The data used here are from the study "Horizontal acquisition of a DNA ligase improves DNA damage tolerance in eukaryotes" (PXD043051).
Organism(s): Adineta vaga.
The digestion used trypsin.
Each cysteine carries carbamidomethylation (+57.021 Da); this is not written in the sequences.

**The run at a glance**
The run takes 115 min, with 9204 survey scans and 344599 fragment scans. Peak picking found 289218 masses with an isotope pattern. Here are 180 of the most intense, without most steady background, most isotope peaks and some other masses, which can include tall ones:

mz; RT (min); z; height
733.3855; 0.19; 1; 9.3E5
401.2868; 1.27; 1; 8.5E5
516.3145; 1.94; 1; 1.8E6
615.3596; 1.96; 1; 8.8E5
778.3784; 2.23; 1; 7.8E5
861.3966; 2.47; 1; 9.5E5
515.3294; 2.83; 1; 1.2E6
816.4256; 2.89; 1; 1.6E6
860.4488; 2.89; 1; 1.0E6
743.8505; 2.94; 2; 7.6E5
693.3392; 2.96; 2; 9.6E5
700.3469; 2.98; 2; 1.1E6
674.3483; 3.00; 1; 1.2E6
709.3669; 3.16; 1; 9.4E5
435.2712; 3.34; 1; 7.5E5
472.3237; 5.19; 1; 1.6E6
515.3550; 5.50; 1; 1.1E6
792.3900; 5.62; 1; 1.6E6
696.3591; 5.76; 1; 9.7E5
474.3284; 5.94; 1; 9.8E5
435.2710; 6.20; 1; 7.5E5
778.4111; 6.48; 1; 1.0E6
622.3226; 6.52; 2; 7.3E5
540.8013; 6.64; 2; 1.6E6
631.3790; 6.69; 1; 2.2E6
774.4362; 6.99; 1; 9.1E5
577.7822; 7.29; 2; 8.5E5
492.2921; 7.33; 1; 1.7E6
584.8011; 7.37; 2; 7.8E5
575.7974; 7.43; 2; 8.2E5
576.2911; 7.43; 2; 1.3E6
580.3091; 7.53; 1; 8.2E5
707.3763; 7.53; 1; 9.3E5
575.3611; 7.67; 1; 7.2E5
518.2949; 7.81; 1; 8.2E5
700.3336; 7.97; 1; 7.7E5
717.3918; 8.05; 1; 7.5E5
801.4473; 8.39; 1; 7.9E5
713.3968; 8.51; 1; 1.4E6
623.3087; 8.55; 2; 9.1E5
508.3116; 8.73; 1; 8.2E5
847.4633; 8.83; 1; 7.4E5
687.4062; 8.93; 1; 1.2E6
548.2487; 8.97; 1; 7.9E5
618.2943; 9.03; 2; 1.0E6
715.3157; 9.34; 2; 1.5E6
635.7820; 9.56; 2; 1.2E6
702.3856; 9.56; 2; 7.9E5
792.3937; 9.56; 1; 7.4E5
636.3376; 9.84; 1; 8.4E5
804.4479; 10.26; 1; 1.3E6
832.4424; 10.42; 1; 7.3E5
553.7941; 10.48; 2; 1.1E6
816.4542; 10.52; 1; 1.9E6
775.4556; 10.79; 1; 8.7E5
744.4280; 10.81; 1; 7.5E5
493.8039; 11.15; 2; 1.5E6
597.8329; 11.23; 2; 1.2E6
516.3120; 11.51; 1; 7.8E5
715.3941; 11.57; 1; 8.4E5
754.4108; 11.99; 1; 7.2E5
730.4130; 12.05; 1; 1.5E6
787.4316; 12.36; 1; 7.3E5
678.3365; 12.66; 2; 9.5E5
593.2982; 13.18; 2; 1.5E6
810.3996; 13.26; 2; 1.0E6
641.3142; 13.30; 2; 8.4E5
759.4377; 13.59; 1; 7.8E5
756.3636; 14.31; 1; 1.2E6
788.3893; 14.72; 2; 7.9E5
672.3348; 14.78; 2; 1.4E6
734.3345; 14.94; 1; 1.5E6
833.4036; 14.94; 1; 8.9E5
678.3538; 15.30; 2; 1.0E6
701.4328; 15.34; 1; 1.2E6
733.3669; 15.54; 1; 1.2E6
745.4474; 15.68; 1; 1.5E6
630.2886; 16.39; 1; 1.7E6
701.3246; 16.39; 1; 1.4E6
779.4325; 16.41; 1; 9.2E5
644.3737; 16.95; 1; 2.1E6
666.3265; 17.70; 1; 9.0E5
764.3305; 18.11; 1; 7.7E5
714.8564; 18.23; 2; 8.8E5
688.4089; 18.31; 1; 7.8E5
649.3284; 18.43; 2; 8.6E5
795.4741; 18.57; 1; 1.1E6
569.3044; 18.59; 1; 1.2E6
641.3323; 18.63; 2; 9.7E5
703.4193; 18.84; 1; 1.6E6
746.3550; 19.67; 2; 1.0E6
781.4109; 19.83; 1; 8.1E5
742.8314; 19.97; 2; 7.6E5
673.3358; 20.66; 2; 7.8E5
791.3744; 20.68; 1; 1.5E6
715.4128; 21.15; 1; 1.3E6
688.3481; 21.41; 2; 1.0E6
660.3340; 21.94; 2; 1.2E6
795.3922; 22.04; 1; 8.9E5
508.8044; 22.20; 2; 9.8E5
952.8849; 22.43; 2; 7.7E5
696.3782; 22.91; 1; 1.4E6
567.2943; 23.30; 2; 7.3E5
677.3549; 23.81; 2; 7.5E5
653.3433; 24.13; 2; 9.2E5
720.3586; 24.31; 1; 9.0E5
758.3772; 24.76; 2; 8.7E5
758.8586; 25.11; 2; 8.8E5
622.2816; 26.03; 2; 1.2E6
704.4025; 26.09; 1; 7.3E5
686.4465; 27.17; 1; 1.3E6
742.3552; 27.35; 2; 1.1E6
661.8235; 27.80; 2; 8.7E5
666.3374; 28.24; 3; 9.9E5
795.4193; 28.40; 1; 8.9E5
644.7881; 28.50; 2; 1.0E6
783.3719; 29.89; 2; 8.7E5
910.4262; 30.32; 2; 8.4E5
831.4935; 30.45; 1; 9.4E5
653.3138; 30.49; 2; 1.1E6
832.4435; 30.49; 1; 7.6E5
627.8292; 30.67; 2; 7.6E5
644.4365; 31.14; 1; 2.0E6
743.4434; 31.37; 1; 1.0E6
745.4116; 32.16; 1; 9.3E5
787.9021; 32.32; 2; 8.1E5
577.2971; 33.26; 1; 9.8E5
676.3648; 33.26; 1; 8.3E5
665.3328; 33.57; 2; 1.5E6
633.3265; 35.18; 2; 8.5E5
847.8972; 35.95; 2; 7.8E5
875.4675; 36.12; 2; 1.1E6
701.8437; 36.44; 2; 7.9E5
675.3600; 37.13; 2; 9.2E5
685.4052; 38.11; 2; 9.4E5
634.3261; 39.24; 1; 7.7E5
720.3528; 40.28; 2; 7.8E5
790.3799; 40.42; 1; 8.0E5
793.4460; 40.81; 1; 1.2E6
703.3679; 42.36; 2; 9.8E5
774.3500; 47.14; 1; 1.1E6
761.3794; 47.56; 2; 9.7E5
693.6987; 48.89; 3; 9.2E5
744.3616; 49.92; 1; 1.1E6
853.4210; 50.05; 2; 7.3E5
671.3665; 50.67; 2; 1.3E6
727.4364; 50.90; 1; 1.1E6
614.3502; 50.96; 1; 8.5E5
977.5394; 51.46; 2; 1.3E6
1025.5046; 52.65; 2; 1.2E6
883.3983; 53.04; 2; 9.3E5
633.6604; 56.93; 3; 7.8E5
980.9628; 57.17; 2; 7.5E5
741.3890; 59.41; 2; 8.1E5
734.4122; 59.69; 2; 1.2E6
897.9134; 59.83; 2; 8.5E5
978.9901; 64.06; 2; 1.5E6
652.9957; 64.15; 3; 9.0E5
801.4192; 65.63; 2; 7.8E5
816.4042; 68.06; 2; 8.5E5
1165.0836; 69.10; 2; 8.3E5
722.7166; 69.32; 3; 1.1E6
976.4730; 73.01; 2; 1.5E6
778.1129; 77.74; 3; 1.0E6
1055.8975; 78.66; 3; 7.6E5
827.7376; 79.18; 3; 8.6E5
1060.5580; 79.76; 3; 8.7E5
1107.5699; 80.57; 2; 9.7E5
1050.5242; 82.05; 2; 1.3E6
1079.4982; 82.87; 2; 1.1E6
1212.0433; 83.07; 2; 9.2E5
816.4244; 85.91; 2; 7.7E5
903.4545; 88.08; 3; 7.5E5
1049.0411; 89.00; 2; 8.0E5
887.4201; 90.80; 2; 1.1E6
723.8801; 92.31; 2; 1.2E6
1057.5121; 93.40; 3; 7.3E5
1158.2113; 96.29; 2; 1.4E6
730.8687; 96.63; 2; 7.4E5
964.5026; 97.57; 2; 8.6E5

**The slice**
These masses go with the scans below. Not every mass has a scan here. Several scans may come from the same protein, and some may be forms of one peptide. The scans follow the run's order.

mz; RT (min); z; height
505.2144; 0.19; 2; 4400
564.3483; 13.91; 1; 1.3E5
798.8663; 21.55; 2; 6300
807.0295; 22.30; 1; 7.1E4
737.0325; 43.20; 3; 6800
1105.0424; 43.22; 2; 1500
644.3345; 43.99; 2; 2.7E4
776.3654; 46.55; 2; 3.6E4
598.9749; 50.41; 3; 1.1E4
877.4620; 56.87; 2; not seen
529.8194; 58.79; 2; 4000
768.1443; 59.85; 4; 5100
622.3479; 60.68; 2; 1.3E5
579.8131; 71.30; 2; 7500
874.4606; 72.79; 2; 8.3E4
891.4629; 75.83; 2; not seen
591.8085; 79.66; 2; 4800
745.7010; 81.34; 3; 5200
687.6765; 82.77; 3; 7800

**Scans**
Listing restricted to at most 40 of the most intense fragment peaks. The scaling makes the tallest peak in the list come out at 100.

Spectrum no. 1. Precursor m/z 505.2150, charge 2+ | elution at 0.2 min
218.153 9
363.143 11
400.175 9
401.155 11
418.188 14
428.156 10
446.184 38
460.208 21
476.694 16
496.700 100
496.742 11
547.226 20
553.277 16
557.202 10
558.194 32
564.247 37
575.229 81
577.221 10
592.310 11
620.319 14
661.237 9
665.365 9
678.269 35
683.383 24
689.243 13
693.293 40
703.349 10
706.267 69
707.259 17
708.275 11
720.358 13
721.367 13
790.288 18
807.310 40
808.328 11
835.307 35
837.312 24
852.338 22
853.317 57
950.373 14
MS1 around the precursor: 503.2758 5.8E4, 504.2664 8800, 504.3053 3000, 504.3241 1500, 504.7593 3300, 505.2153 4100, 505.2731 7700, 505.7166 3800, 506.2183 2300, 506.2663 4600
ID: RCEEMER, 99%
Assigned peaks:
418.188 a(3)
446.184 b(3)
496.700 precursor-NH3^2+
547.226 y(4)-NH3
558.194 b(4)-NH3
564.247 y(4)
575.229 b(4)
678.269 a(5)
689.243 b(5)-NH3
693.293 y(5)
706.267 b(5)
807.310 a(6)
835.307 b(6)
853.317 y(6)

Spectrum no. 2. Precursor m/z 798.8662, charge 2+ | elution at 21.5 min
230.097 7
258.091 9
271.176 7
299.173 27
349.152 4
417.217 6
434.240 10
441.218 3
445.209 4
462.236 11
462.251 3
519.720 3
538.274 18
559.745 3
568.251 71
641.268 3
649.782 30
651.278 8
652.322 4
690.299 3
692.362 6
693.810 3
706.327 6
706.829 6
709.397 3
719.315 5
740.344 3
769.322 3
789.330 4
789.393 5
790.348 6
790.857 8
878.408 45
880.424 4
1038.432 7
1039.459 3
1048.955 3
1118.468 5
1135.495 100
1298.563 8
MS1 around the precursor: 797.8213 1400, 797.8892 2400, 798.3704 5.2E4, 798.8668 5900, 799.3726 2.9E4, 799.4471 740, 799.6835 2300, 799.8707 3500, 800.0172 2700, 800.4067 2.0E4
ID: ANIYPCPENPHER, 99%
Assigned peaks:
230.097 internal PC-CO
258.091 internal PC
271.176 a(3)
299.173 b(3)
434.240 a(4)
441.218 y(3)
445.209 b(4)-NH3
462.236 b(4)
519.720 y(8)^2+
538.274 y(4)
559.745 y(9)-NH3^2+
568.251 y(9)^2+
641.268 y(10)-NH3^2+
649.782 y(10)^2+
652.322 y(5)
706.327 y(11)^2+
706.829 y(11)^2+ isotope
719.315 b(6)
790.348 precursor-NH3^2+
878.408 y(7)
1038.432 y(8)
1118.468 y(9)-NH3
1135.495 y(9)
1298.563 y(10)

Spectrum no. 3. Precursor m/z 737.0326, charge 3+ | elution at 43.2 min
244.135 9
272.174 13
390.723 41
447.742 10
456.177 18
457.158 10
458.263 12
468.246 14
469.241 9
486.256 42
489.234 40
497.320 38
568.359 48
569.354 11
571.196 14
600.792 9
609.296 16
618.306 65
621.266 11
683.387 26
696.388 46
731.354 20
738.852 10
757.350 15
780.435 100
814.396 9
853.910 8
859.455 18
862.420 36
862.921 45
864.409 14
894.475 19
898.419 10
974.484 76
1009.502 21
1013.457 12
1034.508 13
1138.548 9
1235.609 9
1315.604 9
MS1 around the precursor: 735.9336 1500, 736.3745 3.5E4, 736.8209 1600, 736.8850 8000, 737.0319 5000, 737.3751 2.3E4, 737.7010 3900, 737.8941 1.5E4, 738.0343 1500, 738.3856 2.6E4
ID: KDELPIYDPEDNPDAPKPR, 99%
Assigned peaks:
272.174 y(2)
390.723 y(7)^2+
447.742 y(8)^2+
457.158 internal DPED
458.263 a(4)
468.246 b(4)-H2O
486.256 b(4)
489.234 internal PIYD
497.320 y(4)
568.359 y(5)
600.792 b(10)^2+
609.296 y(11)-H2O^2+
618.306 y(11)^2+
683.387 y(6)
696.388 b(6)
731.354 precursor-NH3^3+
757.350 y(13)^2+
780.435 y(7)
853.910 y(15)-NH3^2+
859.455 b(7)
862.420 y(15)^2+
862.921 y(15)^2+ isotope
894.475 y(8)
974.484 b(8)
1009.502 y(9)
1138.548 y(10)
1235.609 y(11)
1315.604 b(11)

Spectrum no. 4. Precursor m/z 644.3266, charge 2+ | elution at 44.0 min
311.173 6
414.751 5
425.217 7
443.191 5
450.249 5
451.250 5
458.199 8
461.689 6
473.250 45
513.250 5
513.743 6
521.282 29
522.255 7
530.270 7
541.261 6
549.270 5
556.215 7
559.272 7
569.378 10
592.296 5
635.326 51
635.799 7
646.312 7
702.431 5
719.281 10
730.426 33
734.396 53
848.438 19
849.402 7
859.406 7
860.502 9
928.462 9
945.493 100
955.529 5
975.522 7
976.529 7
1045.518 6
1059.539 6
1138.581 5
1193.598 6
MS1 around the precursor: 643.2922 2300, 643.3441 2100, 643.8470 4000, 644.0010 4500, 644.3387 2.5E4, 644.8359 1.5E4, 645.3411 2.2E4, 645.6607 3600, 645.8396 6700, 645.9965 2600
ID: DLNPNVNAFQR, 99%
Assigned peaks:
311.173 internal PNV
425.217 internal NPNV
450.249 y(3)
473.250 y(8)^2+
521.282 y(4)
530.270 y(9)^2+
635.326 y(5)
734.396 y(6)
848.438 y(7)
928.462 y(8)-NH3
945.493 y(8)
1059.539 y(9)

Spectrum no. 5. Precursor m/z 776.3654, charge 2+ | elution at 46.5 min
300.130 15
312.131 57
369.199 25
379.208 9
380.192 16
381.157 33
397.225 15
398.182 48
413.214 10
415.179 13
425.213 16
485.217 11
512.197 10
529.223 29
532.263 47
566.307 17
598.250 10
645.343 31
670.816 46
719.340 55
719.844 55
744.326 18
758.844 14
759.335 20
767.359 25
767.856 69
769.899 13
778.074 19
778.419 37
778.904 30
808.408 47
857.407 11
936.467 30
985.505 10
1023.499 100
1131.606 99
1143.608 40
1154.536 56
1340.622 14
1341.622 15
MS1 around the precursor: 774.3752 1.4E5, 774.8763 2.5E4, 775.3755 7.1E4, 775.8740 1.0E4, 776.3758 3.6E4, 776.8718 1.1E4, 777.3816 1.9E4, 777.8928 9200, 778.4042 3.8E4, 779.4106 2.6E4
ID: NPWMSQYIYGHR, 99%
Assigned peaks:
369.199 y(3)
381.157 b(3)-NH3
398.182 b(3)
415.179 internal PWM
512.197 b(4)-NH3
529.223 b(4)
532.263 y(4)
598.250 b(5)-H2O
645.343 y(5)
670.816 y(10)^2+
719.340 y(11)^2+
719.844 y(11)^2+ isotope
767.359 precursor-H2O^2+
767.856 precursor-NH3^2+
808.408 y(6)
936.467 y(7)
1023.499 y(8)
1154.536 y(9)
1340.622 y(10)
1341.622 y(10) isotope

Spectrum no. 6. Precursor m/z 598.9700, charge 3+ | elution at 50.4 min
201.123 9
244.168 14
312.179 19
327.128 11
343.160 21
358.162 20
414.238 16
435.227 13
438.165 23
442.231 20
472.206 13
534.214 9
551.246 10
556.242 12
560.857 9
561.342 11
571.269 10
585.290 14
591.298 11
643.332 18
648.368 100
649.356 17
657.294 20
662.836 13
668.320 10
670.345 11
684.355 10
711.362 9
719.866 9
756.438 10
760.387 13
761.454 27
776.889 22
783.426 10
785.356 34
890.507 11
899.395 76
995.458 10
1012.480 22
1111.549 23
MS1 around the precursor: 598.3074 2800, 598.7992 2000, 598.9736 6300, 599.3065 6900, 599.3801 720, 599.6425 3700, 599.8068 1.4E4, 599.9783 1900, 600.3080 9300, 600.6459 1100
ID: LEDLNVVINQTEDHR, 99%
Assigned peaks:
312.179 y(2)
343.160 internal DLN
358.162 b(3)
442.231 internal DLNV
472.206 internal EDLN
556.242 y(4)
585.290 b(5)
657.294 y(5)
662.836 y(11)^2+
684.355 b(6)
776.889 y(13)^2+
783.426 b(7)
785.356 y(6)
899.395 y(7)
995.458 y(8)-NH3
1012.480 y(8)
1111.549 y(9)

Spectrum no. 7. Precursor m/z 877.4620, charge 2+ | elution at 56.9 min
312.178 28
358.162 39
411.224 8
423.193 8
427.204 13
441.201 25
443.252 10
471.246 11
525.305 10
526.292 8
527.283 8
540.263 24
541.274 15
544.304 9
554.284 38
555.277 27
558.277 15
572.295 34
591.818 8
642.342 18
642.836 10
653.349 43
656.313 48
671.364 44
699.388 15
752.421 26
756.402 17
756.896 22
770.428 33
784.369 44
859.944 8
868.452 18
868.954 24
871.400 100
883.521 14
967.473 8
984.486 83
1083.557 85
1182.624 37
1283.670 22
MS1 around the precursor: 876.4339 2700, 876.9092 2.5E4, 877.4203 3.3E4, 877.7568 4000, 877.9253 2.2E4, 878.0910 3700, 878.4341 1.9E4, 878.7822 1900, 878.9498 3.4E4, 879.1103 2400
ID: LEDLTVVLSQTQDHR, 99%
Assigned peaks:
312.178 y(2)
358.162 b(3)
427.204 y(3)
443.252 a(4)
471.246 b(4)
554.284 b(5)-H2O
572.295 b(5)
591.818 y(10)^2+
642.342 y(11)^2+
653.349 b(6)-H2O
656.313 y(5)
671.364 b(6)
752.421 b(7)-H2O
756.402 y(13)^2+
770.428 b(7)
784.369 y(6)
868.452 precursor-H2O^2+
868.954 precursor-NH3^2+
871.400 y(7)
883.521 b(8)
967.473 y(8)-NH3
984.486 y(8)
1083.557 y(9)
1182.624 y(10)
1283.670 y(11)

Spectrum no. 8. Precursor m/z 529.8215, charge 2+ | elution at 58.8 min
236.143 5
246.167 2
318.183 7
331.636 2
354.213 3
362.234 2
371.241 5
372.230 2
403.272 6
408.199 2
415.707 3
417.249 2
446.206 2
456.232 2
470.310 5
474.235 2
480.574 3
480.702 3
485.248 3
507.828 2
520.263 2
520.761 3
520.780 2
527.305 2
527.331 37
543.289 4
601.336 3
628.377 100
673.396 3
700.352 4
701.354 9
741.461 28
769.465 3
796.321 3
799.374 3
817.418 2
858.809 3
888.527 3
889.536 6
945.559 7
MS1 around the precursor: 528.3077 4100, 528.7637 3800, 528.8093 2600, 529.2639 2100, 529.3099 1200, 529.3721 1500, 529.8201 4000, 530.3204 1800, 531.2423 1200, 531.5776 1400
ID: LGFITGVVPR, 99%
Assigned peaks:
318.183 b(3)
354.213 y(3)-NH3
362.234 y(7)-H2O^2+
371.241 y(3)
470.310 y(4)
527.331 y(5)
628.377 y(6)
741.461 y(7)
769.465 b(8)-H2O
888.527 y(8)
945.559 y(9)

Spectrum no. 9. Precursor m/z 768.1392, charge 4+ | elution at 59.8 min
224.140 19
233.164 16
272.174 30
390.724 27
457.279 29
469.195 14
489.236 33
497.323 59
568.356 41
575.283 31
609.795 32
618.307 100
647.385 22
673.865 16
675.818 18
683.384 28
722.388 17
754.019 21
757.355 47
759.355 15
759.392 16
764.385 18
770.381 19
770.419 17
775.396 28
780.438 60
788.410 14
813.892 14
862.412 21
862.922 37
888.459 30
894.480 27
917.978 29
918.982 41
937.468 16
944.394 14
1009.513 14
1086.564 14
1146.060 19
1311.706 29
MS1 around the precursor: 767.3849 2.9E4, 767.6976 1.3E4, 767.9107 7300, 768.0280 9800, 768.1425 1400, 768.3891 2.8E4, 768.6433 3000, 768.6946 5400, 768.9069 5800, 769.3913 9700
Against scan 3, the neutral mass is about 860.45 Da heavier. The peaks in common include scan 3's y(6), y(7), y(7)^2+, y(8), y(9), y(11)^2+, y(13)^2+ and y(15)^2+.
ID: FLETEIKKDELPIYDPEDNPDAPKPR, 90%
Assigned peaks:
233.164 a(2)
272.174 y(2)
390.724 y(7)^2+
489.236 internal PIYD
497.323 y(4)
568.356 y(5)
575.283 y(15)^3+
609.795 y(11)-NH3^2+
618.307 y(11)^2+
673.865 b(11)^2+
675.818 y(12)^2+
683.384 y(6)
722.388 b(12)^2+
757.355 y(13)^2+
770.419 b(13)-NH3^2+
780.438 y(7)
813.892 y(14)^2+
862.412 y(15)^2+
862.922 y(15)^2+ isotope
894.480 y(8)
917.978 b(15)^2+
1009.513 y(9)

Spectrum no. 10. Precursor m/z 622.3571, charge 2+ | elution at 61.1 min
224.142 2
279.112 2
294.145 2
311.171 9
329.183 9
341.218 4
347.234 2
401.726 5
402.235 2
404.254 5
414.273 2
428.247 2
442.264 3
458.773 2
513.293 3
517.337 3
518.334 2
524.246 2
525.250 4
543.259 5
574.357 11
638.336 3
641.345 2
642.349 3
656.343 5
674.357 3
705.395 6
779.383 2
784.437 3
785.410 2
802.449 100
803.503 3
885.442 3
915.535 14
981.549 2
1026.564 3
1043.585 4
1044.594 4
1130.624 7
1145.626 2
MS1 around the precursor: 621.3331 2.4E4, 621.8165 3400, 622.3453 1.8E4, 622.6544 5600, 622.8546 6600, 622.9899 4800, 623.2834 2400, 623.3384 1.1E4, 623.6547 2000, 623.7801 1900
ID: LSQLPMGLGSLK, 50%; alternatively ISQLPMGLGSLK, 50%
I/L variants: identical fragment masses.
Assigned peaks for the first candidate:
311.171 b(3)-H2O
329.183 b(3)
347.234 y(3)
401.726 y(8)^2+
404.254 y(4)
414.273 a(4)
442.264 b(4)
513.293 y(10)-H2O^2+
517.337 y(5)
543.259 internal PMGLGS
574.357 y(6)
705.395 y(7)
784.437 y(8)-H2O
785.410 y(8)-NH3
802.449 y(8)
915.535 y(9)
1026.564 y(10)-NH3
1043.585 y(10)
1044.594 y(10) isotope
1130.624 y(11)

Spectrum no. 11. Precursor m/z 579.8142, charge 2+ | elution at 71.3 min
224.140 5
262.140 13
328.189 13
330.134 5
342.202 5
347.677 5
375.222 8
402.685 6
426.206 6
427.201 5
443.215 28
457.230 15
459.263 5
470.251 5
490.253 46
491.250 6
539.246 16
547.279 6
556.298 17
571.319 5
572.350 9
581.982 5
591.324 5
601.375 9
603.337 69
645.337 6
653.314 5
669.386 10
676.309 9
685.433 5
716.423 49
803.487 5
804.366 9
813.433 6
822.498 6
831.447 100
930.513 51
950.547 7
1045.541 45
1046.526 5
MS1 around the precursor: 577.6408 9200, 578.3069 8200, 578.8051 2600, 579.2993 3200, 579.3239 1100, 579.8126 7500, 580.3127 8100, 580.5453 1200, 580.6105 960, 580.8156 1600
ID: LDVDIIDLDK, 99%
Assigned peaks:
262.140 y(2)
328.189 b(3)
342.202 internal DII
375.222 y(3)
443.215 b(4)
457.230 internal DIID
490.253 y(4)
556.298 b(5)
603.337 y(5)
669.386 b(6)
716.423 y(6)
813.433 y(7)-H2O
831.447 y(7)
930.513 y(8)
1045.541 y(9)

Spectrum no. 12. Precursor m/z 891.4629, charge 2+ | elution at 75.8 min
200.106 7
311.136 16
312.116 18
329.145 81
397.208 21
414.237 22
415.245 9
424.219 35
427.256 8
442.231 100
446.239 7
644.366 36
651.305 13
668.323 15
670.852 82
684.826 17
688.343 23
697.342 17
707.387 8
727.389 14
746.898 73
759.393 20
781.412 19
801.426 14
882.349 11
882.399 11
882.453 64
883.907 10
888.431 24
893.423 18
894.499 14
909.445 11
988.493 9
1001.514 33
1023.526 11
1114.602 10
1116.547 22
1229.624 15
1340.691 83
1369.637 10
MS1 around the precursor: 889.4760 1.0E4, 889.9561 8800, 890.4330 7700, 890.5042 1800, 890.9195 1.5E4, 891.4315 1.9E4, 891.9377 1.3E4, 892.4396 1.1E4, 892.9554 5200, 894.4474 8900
ID: QAEIPELIEDPLTGEK, 99%
Assigned peaks:
200.106 b(2)
311.136 b(3)-H2O
312.116 b(3)-NH3
329.145 b(3)
414.237 a(4)
424.219 b(4)-H2O
442.231 b(4)
644.366 y(6)
651.305 b(6)-NH3
668.323 b(6)
670.852 y(12)^2+
697.342 internal PELIED
727.389 y(13)^2+
759.393 y(7)
781.412 b(7)
882.453 precursor-H2O^2+
888.431 y(8)
894.499 b(8)
1001.514 y(9)
1023.526 b(9)
1114.602 y(10)
1340.691 y(12)

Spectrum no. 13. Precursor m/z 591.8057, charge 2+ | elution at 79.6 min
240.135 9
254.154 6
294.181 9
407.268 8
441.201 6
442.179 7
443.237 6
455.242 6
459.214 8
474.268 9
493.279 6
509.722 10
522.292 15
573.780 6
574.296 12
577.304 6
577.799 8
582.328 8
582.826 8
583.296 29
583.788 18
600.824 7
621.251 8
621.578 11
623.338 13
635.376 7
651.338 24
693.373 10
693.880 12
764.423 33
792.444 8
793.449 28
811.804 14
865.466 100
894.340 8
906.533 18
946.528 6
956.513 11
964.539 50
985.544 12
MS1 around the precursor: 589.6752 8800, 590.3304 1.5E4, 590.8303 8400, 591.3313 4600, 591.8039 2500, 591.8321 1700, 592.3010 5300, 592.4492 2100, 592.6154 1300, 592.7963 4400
ID: SMVTLEDLFK, 99%
Assigned peaks:
294.181 y(2)
407.268 y(3)
459.214 internal TLED
522.292 y(4)
583.296 precursor-NH3^2+
651.338 y(5)
764.423 y(6)
865.466 y(7)
946.528 y(8)-H2O
964.539 y(8)

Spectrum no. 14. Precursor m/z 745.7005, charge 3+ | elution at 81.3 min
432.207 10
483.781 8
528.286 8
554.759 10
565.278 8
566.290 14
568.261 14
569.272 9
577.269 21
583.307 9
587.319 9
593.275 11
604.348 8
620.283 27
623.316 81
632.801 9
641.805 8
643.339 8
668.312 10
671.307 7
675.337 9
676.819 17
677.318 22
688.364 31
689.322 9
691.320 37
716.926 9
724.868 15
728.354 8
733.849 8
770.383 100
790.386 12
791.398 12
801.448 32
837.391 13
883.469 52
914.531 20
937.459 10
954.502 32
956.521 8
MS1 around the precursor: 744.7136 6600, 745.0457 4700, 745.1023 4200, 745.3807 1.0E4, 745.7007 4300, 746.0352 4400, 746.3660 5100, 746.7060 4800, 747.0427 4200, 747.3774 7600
ID: QWDYPFTNTQALFGYDIR, 90%
Assigned peaks:
566.290 y(4)
583.307 y(10)-H2O^2+
623.316 y(5)
689.322 internal PFTNTQ
770.383 y(6)
883.469 y(7)
954.502 y(8)

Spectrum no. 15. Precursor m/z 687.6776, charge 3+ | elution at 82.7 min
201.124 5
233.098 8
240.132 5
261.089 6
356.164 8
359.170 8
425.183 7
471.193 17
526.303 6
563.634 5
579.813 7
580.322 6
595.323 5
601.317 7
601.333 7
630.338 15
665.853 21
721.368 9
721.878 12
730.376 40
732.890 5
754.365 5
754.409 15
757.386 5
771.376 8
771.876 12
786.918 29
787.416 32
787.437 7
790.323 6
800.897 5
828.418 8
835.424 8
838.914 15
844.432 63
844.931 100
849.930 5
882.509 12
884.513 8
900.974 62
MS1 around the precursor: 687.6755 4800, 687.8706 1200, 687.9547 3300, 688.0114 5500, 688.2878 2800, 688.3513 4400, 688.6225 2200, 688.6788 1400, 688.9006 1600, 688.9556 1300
ID: EMIDLEATFEKLDHELK, 99%
Assigned peaks:
233.098 a(2)
261.089 b(2)
356.164 b(3)-H2O
471.193 b(4)-H2O
526.303 y(4)
579.813 y(9)^2+
630.338 y(10)^2+
665.853 y(11)^2+
721.368 y(12)-H2O^2+
730.376 y(12)^2+
754.409 y(6)
786.918 y(13)^2+
787.416 y(13)^2+ isotope
835.424 y(14)-H2O^2+
844.432 y(14)^2+
844.931 y(14)^2+ isotope
882.509 y(7)
900.974 y(15)^2+

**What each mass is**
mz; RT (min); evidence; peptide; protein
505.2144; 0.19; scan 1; RCEEMER; V-type proton ATPase subunit a (A0A814F717)
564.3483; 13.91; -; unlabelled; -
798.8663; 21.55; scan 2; ANIYPCPENPHER; V-type proton ATPase subunit a (A0A814F717)
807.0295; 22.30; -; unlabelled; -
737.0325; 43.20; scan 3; KDELPIYDPEDNPDAPKPR; V-type proton ATPase subunit a (A0A814F717)
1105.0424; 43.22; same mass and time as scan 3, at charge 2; KDELPIYDPEDNPDAPKPR; V-type proton ATPase subunit a (A0A814F717)
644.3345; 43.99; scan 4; DLNPNVNAFQR; V-type proton ATPase subunit a (A0A814F717)
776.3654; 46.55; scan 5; NPWMSQYIYGHR; 28S ribosomal protein S2, mitochondrial (A0A814P3N1)
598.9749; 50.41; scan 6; LEDLNVVINQTEDHR; a variant or close relative of V-type proton ATPase subunit a (A0A814F717)
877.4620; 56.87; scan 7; LEDLTVVLSQTQDHR; V-type proton ATPase subunit a (A0A814F717)
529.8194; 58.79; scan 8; LGFITGVVPR; V-type proton ATPase subunit a (A0A814F717)
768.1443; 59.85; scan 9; FLETEIKKDELPIYDPEDNPDAPKPR; V-type proton ATPase subunit a (A0A814F717)
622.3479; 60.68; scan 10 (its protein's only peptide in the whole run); LSQLPMGLGSLK (I or L uncertain); Uncharacterized protein (A0A815ANS1) (rests on one peptide)
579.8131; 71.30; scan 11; LDVDIIDLDK; 28S ribosomal protein S2, mitochondrial (A0A814P3N1)
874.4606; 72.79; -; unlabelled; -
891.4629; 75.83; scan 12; QAEIPELIEDPLTGEK; V-type proton ATPase subunit a (A0A814F717)
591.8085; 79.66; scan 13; SMVTLEDLFK; 28S ribosomal protein S2, mitochondrial (A0A814P3N1)
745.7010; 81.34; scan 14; QWDYPFTNTQALFGYDIR; a variant or close relative of 28S ribosomal protein S2, mitochondrial (A0A814P3N1)
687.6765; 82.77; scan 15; EMIDLEATFEKLDHELK; V-type proton ATPase subunit a (A0A814F717)

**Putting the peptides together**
- Scans 1, 2, 3, 4, 6, 7, 8, 9, 12 and 15: 10 peptides of V-type proton ATPase subunit a (EDS130_LOCUS13761, A0A814F717, Adineta ricciae) or of its close relatives.
- Scans 5, 11, 13 and 14: 4 peptides of 28S ribosomal protein S2, mitochondrial (EDS130_LOCUS20055, A0A814P3N1, Adineta ricciae) or of its close relatives.